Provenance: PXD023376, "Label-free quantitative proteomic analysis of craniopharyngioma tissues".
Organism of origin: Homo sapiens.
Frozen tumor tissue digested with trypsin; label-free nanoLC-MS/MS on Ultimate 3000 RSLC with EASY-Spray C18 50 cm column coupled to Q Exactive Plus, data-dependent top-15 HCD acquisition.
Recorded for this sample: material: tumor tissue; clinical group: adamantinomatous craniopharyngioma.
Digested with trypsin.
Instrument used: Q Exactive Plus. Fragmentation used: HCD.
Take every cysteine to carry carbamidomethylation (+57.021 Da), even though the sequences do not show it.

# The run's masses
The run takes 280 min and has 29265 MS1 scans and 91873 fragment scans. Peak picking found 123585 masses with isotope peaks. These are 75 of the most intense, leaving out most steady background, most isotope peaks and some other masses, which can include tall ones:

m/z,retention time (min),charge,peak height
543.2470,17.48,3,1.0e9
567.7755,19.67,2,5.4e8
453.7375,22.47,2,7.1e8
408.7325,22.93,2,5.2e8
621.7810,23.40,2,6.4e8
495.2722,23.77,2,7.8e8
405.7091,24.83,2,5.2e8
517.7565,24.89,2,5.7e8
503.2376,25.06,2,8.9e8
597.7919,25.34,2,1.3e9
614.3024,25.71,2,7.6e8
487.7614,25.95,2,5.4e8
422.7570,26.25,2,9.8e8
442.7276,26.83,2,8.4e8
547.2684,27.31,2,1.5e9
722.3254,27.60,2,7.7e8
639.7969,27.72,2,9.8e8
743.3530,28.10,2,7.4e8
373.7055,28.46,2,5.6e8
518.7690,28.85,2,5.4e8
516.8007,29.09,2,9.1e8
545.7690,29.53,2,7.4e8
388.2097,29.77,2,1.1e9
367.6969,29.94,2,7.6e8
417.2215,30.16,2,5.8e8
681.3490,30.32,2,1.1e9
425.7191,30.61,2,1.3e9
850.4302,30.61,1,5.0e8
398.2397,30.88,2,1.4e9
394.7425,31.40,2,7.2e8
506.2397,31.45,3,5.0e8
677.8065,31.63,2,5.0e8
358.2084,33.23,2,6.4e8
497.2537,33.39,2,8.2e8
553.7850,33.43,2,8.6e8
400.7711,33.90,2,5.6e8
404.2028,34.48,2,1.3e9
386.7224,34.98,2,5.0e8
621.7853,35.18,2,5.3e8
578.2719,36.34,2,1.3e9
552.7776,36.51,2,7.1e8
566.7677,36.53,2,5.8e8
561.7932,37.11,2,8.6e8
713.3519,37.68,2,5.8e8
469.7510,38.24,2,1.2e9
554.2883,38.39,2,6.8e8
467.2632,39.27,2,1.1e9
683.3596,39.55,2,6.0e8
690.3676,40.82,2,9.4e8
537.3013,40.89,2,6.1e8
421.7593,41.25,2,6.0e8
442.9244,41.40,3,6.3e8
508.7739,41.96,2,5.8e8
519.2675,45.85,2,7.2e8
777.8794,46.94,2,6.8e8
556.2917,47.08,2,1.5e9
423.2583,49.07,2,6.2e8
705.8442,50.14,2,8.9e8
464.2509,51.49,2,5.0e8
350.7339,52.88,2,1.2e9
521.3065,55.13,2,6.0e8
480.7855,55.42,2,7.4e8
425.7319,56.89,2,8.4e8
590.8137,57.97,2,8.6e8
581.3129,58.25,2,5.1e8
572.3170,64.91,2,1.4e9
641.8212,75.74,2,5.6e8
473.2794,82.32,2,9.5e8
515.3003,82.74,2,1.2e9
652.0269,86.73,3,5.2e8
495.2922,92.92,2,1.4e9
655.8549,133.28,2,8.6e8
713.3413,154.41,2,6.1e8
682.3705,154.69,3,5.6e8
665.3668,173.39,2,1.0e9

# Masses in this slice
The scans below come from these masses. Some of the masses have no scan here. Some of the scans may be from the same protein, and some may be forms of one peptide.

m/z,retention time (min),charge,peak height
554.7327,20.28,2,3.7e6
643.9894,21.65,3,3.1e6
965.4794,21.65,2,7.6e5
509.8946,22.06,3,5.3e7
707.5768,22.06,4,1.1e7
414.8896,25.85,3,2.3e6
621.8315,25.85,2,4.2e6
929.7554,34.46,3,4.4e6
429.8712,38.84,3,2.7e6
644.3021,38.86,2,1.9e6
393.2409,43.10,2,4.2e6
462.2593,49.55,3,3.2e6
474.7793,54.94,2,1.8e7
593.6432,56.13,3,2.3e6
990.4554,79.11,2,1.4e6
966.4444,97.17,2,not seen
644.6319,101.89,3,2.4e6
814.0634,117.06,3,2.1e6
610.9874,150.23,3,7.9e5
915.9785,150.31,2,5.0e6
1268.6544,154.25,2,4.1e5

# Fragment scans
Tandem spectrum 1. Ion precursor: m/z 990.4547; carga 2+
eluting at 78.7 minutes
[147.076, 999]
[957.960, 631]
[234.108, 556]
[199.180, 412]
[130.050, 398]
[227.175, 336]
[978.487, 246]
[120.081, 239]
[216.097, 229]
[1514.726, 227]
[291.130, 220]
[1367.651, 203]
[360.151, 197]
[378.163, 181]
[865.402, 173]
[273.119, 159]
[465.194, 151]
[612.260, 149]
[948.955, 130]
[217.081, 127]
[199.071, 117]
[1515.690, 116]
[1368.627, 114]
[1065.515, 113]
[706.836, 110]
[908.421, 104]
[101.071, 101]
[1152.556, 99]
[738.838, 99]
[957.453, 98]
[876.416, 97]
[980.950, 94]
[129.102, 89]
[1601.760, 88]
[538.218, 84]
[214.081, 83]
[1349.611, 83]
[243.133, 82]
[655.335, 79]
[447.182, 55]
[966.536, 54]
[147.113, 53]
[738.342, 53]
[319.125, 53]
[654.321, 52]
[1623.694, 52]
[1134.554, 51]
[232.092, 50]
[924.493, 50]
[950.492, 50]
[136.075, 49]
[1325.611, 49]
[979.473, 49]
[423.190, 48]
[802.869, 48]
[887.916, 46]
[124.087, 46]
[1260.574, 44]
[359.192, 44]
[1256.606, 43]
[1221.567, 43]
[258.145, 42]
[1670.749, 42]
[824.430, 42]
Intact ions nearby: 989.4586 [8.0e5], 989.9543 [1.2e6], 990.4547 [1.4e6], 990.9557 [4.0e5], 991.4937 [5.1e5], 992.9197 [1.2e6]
Labelled peaks:
1221.567: y12
1368.627: y13 +F
1515.690: y14 +F
465.194: b4
612.260: b5 +F
447.182: b4-H2O
120.081: immonium F
136.075: immonium Y
Top hit: AETYFFSSSGGDNLDLTR
ID confidence: low

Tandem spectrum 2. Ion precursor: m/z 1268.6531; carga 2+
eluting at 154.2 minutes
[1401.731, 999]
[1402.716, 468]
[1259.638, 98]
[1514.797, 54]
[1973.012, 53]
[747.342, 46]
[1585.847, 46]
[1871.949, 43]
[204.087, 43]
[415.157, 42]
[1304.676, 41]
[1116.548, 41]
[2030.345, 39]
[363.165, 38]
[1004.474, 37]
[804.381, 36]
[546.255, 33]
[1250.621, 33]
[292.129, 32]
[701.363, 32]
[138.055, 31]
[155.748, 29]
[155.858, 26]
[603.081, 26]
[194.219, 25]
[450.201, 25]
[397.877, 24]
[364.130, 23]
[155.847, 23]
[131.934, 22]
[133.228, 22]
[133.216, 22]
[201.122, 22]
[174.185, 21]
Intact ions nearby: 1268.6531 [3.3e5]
Labelled peaks: no ion series assigned
Top hit: unassigned

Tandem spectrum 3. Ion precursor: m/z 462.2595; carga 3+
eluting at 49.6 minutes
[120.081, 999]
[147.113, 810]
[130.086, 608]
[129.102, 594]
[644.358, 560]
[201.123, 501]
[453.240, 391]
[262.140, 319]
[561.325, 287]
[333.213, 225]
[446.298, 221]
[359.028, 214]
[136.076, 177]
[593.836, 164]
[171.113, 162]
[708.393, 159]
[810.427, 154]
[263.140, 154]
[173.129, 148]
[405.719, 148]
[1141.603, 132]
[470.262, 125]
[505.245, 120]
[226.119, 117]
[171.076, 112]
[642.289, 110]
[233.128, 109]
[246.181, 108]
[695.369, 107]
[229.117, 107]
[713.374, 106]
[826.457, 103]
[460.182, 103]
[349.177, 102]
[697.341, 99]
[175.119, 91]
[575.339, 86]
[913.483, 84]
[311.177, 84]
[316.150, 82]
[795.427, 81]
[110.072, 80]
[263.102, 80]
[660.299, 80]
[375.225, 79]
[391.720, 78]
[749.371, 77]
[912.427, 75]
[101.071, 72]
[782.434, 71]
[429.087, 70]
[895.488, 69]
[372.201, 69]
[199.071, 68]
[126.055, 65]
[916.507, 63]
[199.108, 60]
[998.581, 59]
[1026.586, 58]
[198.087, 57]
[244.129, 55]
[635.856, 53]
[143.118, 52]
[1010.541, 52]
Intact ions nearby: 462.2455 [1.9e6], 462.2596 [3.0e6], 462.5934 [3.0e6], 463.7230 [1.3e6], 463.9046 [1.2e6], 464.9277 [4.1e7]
Labelled peaks:
147.113: y1 +K
262.140: y2 +D
375.225: y3 +L
575.339: y5 +IS
916.507: y8 +PML
593.836: y10^2 +NR
644.358: y11^2 +T
199.108: b2 +PT
697.341: b6
349.177: b6^2
810.427: b7 +L
405.719: b7^2
1010.541: b9 +IS
129.102: y1-H2O
130.086: y1-NH3
244.129: y2-H2O
171.113: a2
782.434: a7
316.150: internal SLD
372.201: internal TNR
Top hit: PTNRPMLISLDK
ID confidence: high

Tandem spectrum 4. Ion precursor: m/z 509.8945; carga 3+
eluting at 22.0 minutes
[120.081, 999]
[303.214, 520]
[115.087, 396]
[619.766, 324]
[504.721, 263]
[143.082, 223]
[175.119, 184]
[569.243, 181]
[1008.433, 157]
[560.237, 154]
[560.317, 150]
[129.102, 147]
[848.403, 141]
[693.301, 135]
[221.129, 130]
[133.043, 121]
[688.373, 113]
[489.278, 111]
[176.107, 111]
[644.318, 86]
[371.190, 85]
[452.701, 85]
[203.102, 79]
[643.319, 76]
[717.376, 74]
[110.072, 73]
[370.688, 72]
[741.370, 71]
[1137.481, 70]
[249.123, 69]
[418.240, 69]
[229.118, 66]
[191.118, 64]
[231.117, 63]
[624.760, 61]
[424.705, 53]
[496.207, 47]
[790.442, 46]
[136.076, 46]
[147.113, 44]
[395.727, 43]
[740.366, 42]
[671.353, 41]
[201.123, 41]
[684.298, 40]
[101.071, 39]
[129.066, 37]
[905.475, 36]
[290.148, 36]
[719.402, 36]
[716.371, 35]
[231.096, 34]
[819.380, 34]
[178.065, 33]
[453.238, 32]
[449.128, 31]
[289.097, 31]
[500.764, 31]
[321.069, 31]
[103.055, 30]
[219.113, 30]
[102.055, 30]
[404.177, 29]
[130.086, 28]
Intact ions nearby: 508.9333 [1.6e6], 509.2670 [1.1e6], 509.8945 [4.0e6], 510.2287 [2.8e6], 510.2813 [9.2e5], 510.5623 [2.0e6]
Labelled peaks:
175.119: y1 +R
290.148: y2 +D
1008.433: y9
504.721: y9^2
496.207: y9-NH3^2
101.071: a1
120.081: immonium F
Top hit: QMFLTQTDTGDDR
ID confidence: very low

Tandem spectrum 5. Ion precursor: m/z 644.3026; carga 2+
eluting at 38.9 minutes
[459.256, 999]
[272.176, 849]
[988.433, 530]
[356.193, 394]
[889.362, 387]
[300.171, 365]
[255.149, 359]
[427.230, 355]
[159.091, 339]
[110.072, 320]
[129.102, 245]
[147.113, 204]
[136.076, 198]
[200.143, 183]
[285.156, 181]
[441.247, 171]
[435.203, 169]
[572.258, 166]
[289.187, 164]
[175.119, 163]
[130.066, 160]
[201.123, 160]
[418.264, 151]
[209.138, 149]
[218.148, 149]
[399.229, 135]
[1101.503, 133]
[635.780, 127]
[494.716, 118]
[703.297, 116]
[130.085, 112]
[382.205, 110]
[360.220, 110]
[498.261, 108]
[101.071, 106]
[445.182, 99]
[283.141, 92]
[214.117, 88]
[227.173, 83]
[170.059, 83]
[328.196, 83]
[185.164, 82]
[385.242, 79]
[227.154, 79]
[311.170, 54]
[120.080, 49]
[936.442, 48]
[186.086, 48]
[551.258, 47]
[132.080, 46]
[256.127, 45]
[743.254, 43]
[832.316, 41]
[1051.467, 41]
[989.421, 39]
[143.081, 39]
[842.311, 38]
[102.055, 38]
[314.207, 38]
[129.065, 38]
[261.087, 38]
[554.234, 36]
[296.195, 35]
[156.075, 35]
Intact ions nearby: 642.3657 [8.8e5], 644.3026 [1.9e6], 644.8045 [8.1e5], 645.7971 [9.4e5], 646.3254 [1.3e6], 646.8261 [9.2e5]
Labelled peaks:
147.113: y1 +K
435.203: y3 +CQ
572.258: y4 +H
703.297: y5 +M
889.362: y7 +GE
445.182: y7^2
988.433: y8 +V
494.716: y8^2
1101.503: y9 +L
551.258: y9^2
300.171: b2 +WL
399.229: b3 +V
129.102: y1-H2O
130.085: y1-NH3
272.176: a2
635.780: precursor-NH3^2
101.071: immonium Q
102.055: immonium E
110.072: immonium H
159.091: immonium W
Top hit: WLVGEMHCQK
ID confidence: high

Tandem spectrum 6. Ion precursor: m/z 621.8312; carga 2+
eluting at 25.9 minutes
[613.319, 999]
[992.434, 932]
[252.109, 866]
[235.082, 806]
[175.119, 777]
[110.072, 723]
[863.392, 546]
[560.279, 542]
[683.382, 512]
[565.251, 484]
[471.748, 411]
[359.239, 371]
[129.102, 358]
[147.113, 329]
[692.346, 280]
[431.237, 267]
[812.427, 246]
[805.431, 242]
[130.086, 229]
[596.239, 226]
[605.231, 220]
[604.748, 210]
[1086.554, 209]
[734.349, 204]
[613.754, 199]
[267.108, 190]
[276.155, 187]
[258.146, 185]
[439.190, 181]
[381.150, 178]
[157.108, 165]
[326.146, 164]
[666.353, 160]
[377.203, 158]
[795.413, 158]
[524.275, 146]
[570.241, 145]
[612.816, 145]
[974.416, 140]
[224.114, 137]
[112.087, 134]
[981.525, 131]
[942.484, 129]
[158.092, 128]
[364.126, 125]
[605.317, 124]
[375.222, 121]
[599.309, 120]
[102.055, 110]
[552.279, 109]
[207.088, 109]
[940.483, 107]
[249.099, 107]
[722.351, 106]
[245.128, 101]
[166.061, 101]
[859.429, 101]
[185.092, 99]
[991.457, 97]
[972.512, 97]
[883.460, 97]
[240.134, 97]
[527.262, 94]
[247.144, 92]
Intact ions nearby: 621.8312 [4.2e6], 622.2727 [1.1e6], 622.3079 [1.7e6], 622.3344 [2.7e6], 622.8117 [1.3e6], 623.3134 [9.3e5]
Labelled peaks:
175.119: y1 +R
431.237: y4 +AGQ
560.279: y5 +E
859.429: y8 +ALD
972.512: y9 +L
1086.554: y10 +N
683.382: b6
812.427: b7 +E
883.460: b8 +A
940.483: b9 +G
157.108: y1-H2O
158.092: y1-NH3
666.353: b6-NH3
613.319: precursor-NH3^2
102.055: immonium E
112.087: immonium R-NH3
Top hit: RNLALDEAGQR
ID confidence: high

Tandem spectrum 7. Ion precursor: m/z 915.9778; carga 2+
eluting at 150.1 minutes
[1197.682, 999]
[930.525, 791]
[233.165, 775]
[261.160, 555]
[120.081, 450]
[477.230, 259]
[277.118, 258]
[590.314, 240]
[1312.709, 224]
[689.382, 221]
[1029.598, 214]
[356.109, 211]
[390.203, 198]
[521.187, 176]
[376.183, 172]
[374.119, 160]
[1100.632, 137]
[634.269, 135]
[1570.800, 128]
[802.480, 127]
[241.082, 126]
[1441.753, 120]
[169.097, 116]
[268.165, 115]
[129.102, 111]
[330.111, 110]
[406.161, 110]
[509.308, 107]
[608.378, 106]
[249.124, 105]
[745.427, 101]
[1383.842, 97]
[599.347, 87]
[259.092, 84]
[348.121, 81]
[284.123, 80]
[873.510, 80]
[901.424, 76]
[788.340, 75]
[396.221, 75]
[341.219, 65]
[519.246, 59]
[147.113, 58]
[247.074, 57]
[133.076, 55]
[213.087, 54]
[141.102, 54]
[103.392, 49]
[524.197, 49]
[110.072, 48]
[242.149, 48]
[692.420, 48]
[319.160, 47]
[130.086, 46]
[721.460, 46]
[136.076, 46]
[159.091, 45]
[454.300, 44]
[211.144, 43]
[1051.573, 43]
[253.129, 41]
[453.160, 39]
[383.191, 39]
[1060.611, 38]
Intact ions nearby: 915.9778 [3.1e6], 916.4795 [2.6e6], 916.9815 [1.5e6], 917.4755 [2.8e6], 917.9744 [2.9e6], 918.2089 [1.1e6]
Labelled peaks:
147.113: y1 +K
319.160: y3 +GD
477.230: y5 +SA
590.314: y6 +L
873.510: y9 +GLL
1570.800: y15
261.160: b2 +FL
390.203: b3 +E
129.102: y1-H2O
130.086: y1-NH3
233.165: a2
120.081: immonium F
159.091: immonium W
Top hit: FLEPWLGDGLLLSAGDK
ID confidence: fairly high

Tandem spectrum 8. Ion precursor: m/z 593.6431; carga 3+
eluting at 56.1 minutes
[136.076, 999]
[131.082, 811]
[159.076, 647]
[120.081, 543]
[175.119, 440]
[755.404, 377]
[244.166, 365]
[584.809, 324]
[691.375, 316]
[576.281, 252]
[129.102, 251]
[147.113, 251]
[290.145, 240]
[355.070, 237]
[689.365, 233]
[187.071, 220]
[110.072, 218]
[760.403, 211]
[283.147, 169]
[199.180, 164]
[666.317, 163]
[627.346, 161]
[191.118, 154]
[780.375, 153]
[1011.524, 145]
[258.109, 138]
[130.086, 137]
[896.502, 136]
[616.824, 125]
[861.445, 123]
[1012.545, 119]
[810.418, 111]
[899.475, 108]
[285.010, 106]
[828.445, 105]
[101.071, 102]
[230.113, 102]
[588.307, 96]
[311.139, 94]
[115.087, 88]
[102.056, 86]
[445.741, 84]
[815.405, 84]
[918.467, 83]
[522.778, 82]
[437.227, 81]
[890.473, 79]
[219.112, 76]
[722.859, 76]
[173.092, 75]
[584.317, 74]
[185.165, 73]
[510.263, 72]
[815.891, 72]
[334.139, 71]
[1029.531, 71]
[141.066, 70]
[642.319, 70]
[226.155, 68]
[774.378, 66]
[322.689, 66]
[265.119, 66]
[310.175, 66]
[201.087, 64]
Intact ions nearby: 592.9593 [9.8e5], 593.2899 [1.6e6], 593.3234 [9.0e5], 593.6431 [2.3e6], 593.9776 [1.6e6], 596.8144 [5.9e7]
Labelled peaks:
147.113: y1 +K
244.166: y2 +P
576.281: y5 +SNM
689.365: y6 +L
760.403: y7 +A
861.445: y8 +T
627.346: b5
755.404: b6 +Q
918.467: b7 +Y
510.263: b8^2 +T
129.102: y1-H2O
130.086: y1-NH3
226.155: y2-H2O
199.180: a2
890.473: a7
101.071: immonium Q
102.056: immonium E
136.076: immonium Y
Top hit: IIRDEQYTALSNMPK
ID confidence: high

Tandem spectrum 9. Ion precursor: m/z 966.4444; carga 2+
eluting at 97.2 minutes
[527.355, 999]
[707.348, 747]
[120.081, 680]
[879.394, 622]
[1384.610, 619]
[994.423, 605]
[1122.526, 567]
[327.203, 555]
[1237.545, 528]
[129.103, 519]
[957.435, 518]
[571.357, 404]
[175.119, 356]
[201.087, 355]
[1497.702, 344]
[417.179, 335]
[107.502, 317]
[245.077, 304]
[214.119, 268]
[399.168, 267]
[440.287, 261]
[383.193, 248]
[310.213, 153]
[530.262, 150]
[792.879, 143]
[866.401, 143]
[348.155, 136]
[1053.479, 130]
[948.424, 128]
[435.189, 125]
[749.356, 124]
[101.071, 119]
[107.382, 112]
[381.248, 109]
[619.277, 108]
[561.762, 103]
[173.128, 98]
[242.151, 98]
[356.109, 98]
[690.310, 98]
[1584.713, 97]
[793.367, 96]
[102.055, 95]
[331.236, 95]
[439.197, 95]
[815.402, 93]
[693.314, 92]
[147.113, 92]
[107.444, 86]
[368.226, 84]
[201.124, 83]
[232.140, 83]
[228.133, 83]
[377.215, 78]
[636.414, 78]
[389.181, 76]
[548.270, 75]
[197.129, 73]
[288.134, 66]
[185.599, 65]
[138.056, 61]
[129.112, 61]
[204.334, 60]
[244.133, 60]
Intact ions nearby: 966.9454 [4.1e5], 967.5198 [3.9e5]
Labelled peaks:
175.119: y1 +R
377.215: y3 +TT
707.348: y6 +GCI
879.394: y8 +GD
994.423: y9 +D
1122.526: y10 +K
561.762: y10^2
1237.545: y11 +D
619.277: y11^2
1384.610: y12 +F
1497.702: y13 +L
749.356: y13^2
1584.713: y14 +S
792.879: y14^2
866.401: y15^2 +F
201.087: b2 +EA
348.155: b3 +F
435.189: b4 +S
548.270: b5 +L
1053.479: b9
417.179: b4-H2O
530.262: b5-H2O
102.055: a1
957.435: precursor-H2O^2
173.128: internal SL-CO
201.124: internal SL
120.081: immonium F
129.112: immonium R
Top hit: EAFSLFDKDGDGCITTR
ID confidence: high

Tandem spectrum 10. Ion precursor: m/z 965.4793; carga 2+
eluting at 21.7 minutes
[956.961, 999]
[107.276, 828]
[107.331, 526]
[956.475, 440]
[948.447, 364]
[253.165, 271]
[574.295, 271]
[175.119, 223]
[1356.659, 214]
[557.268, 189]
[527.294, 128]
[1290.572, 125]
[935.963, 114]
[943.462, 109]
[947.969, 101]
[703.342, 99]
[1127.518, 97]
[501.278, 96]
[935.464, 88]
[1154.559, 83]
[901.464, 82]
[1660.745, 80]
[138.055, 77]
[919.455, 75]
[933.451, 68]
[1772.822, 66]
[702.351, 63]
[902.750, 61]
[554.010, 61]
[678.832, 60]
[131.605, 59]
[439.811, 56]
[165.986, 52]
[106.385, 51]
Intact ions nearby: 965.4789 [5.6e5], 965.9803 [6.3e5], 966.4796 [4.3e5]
Labelled peaks:
175.119: y1 +R
574.295: y6
702.351: y7 +Q
1127.518: y11
1290.572: y12 +Y
1660.745: y15 +QEI
527.294: b4
1356.659: b11
678.832: b11^2
557.268: y6-NH3
253.165: b2-NH3
956.475: precursor-H2O^2
956.961: precursor-NH3^2
Top hit: LRQEIYSSHNQPSTGGR
ID confidence: fairly high

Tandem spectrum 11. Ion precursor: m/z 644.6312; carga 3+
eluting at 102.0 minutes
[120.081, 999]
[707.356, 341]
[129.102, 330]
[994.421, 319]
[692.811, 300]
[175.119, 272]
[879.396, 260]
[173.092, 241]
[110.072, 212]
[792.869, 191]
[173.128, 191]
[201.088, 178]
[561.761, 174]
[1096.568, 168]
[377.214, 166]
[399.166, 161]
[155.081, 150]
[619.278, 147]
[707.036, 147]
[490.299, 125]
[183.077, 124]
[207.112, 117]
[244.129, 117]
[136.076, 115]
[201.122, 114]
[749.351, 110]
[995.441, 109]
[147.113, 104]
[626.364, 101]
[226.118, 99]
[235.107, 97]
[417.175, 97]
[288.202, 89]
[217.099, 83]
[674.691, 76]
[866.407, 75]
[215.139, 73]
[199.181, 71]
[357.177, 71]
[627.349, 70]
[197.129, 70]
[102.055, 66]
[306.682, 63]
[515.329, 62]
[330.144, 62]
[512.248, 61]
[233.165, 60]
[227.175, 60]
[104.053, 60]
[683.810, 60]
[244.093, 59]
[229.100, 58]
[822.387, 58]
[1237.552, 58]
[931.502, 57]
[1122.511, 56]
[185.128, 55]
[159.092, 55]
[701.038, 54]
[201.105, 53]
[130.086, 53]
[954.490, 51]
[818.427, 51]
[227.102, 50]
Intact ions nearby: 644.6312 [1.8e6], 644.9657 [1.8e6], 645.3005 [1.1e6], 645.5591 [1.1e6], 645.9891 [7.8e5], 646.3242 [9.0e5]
Same neutral mass as scan 9, at another charge, but 5 min later. The peaks in common include that scan's y9, y10, y10^2, y11, y11^2, y13^2, y14^2 and y15^2.
Labelled peaks:
175.119: y1 +R
377.214: y3 +TT
490.299: y4 +I
707.356: y6 +GC
822.387: y7 +D
879.396: y8 +G
994.421: y9 +D
1122.511: y10 +K
561.761: y10^2
1237.552: y11 +D
619.278: y11^2
692.811: y12^2 +F
749.351: y13^2 +L
792.869: y14^2 +S
866.407: y15^2 +F
201.088: b2 +EA
683.810: y12-H2O^2
183.077: b2-H2O
330.144: b3-H2O
417.175: b4-H2O
102.055: a1
173.092: a2
173.128: internal SL-CO
197.129: internal IT-H2O
201.122: internal SL
207.112: internal FS-CO
215.139: internal IT
217.099: internal FS-H2O
235.107: internal FS
244.129: internal DK
120.081: immonium F
Top hit: EAFSLFDKDGDGCITTR
ID confidence: high

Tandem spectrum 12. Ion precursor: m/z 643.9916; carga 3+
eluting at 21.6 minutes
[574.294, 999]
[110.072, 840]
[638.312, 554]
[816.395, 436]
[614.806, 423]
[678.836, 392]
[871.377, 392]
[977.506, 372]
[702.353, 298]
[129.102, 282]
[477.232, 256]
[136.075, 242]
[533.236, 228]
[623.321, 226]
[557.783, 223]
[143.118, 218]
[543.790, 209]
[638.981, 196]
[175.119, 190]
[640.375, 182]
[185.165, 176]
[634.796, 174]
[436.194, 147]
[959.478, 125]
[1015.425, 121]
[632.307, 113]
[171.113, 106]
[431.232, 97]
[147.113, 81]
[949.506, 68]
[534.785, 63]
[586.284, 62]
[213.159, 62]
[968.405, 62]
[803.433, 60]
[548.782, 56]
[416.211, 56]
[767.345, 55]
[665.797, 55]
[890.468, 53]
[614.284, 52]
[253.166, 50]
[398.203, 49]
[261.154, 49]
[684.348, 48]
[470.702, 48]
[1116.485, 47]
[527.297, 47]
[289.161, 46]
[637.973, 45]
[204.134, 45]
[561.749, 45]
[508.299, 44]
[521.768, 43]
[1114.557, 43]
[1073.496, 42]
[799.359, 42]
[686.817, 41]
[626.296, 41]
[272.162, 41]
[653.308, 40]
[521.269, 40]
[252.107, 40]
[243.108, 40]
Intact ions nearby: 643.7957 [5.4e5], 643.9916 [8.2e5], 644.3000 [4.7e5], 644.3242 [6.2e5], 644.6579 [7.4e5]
The same neutral mass as scan 10, at another charge and at about the same time. Shared peaks include that scan's b4, b11^2, y1, y6 and y7.
Labelled peaks:
175.119: y1 +R
289.161: y3 +GG
574.294: y6 +PST
702.353: y7 +Q
816.395: y8 +N
527.297: b4
640.375: b5 +I
803.433: b6 +Y
890.468: b7 +S
977.506: b8 +S
1114.557: b9 +H
557.783: b9^2
614.806: b10^2 +N
678.836: b11^2 +Q
684.348: y7-H2O
799.359: y8-NH3
253.166: b2-NH3
548.782: b9-H2O^2
949.506: a8
638.312: precursor-NH3^3
243.108: internal NQ
252.107: internal HN
110.072: immonium H
136.075: immonium Y
Top hit: LRQEIYSSHNQPSTGGR
ID confidence: high

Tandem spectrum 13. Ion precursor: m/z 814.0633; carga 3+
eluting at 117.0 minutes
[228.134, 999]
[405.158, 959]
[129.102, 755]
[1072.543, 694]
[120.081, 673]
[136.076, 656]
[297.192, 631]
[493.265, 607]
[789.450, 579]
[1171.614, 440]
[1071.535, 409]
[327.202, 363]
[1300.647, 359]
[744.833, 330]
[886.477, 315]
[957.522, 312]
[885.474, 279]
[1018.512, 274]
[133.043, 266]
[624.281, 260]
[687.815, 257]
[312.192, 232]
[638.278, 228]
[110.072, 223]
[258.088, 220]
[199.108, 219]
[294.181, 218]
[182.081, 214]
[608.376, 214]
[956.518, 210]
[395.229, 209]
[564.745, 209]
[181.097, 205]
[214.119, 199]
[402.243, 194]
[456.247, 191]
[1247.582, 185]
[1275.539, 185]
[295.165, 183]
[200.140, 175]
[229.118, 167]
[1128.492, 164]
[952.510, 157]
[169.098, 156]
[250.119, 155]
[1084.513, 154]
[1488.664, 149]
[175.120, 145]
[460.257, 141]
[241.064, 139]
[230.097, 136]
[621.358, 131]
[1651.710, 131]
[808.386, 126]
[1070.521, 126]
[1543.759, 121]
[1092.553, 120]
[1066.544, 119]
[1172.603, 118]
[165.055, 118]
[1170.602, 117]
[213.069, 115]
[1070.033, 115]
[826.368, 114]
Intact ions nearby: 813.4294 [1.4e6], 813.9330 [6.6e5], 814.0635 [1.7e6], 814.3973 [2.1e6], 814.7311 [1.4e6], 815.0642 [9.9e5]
Labelled peaks:
182.081: y1 +Y
295.165: y2 +L
493.265: y4 +PT
621.358: y5 +K
789.450: y7 +PA
395.229: y7^2
952.510: y8 +Y
1066.544: y9 +N
1018.512: y18^2
258.088: b2 +CP
405.158: b3 +F
1128.492: b10
564.745: b10^2
1275.539: b11 +F
638.278: b11^2
687.815: b12^2 +V
1488.664: b13 +N
744.833: b13^2
1651.710: b14 +Y
826.368: b14^2
133.043: a1
230.097: a2
808.386: precursor-NH3^3
169.098: internal PA
181.097: internal PT-H2O
199.108: internal PT
200.140: internal AK
214.119: internal VN
294.181: internal PTL-H2O
297.192: internal PAK
312.192: internal PTL
327.202: internal KPT
460.257: internal YPAK
608.376: internal PAKPTL
120.081: immonium F
136.076: immonium Y
Top hit: CPFPSRPDNGFVNYPAKPTLY
ID confidence: high

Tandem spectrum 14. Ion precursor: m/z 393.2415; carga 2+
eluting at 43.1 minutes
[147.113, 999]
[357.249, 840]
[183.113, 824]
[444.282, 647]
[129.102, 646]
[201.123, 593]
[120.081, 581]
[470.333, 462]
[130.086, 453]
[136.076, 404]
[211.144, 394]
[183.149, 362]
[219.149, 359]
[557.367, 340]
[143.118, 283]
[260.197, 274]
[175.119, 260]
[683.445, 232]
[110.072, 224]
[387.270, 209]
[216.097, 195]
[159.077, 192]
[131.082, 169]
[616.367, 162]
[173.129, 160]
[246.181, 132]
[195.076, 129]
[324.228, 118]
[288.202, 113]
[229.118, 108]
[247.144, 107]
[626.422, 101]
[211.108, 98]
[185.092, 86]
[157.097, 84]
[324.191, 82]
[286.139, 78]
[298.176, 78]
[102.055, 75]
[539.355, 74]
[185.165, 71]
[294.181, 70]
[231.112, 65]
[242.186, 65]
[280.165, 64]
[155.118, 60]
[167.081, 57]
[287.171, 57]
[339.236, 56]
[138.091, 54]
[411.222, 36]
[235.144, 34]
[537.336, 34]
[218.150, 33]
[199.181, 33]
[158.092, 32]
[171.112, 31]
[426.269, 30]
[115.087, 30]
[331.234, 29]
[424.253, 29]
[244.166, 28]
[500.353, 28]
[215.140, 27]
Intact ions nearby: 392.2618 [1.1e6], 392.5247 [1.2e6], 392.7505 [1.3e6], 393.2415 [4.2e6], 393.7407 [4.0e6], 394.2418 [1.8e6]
Labelled peaks:
147.113: y1 +K
260.197: y2 +L
357.249: y3 +P
444.282: y4 +S
557.367: y5 +L
229.118: b2 +EV
129.102: y1-H2O
130.086: y1-NH3
242.186: y2-H2O
339.236: y3-H2O
426.269: y4-H2O
539.355: y5-H2O
211.108: b2-H2O
324.191: b3-H2O
411.222: b4-H2O
102.055: a1
201.123: a2
280.165: internal LSP-H2O
298.176: internal LSP
Top hit: EVLSPLK
ID confidence: high

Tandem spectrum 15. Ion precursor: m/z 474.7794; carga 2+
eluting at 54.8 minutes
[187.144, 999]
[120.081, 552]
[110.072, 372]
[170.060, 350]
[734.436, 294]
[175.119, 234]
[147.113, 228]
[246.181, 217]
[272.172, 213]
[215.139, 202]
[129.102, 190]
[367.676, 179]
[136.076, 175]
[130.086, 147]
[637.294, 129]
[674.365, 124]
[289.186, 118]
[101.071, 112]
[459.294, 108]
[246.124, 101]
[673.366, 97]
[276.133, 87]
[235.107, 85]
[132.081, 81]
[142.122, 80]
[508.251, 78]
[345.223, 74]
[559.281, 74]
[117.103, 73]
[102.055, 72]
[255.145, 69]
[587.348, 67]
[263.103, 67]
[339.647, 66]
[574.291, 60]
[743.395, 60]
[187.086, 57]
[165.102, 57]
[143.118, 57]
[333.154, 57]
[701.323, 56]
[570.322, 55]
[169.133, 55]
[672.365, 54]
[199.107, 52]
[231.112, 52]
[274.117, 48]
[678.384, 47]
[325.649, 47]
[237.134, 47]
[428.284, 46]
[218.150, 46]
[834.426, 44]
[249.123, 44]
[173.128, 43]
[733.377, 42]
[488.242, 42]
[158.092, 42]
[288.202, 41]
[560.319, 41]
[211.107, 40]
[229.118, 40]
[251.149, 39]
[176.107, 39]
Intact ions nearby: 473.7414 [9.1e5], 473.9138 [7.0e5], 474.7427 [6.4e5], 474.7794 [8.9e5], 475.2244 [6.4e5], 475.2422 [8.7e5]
Labelled peaks:
147.113: y1 +K
218.150: y2 +A
289.186: y3 +A
459.294: y5 +GI
587.348: y6 +Q
215.139: b2 +TI
129.102: y1-H2O
130.086: y1-NH3
570.322: y6-NH3
187.144: a2
333.154: internal FQG
101.071: immonium Q
120.081: immonium F
Top hit: TIFQGIAAK
ID confidence: high

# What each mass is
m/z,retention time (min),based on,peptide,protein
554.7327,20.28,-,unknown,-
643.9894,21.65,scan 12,LRQEIYSSHNQPSTGGR,POF1B
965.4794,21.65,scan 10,LRQEIYSSHNQPSTGGR,POF1B
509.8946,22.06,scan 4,QMFLTQTDTGDDR (only a guess),"PRKDC, if the peptide is right"
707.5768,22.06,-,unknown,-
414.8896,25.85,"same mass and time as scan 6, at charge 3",RNLALDEAGQR,CYBRD1
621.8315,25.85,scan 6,RNLALDEAGQR,CYBRD1
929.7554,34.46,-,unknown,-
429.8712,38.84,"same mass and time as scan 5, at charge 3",WLVGEMHCQK,C7
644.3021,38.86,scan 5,WLVGEMHCQK,C7
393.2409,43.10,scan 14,EVLSPLK,POF1B
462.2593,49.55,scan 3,PTNRPMLISLDK,IGF2R
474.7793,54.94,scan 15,TIFQGIAAK,PGD
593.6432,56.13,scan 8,IIRDEQYTALSNMPK,LNPEP
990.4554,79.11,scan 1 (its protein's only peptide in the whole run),AETYFFSSSGGDNLDLTR (uncertain),"ABCA13 (or a close relative), if the peptide is right (rests on one peptide)"
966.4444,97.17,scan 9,EAFSLFDKDGDGCITTR,CALML3
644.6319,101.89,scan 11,EAFSLFDKDGDGCITTR,CALML3
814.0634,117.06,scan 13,CPFPSRPDNGFVNYPAKPTLY,APOH
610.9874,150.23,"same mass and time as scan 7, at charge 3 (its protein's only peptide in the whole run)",FLEPWLGDGLLLSAGDK,CYP4F2 (rests on one peptide)
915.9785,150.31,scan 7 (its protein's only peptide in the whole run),FLEPWLGDGLLLSAGDK,CYP4F2 (rests on one peptide)
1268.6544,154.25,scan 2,unknown,-

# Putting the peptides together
- Scans 10, 12 and 14: 2 peptides of Protein POF1B (POF1B, Q8WVV4). These scans cover residues 73-79 and 527-543 of its 589 residues.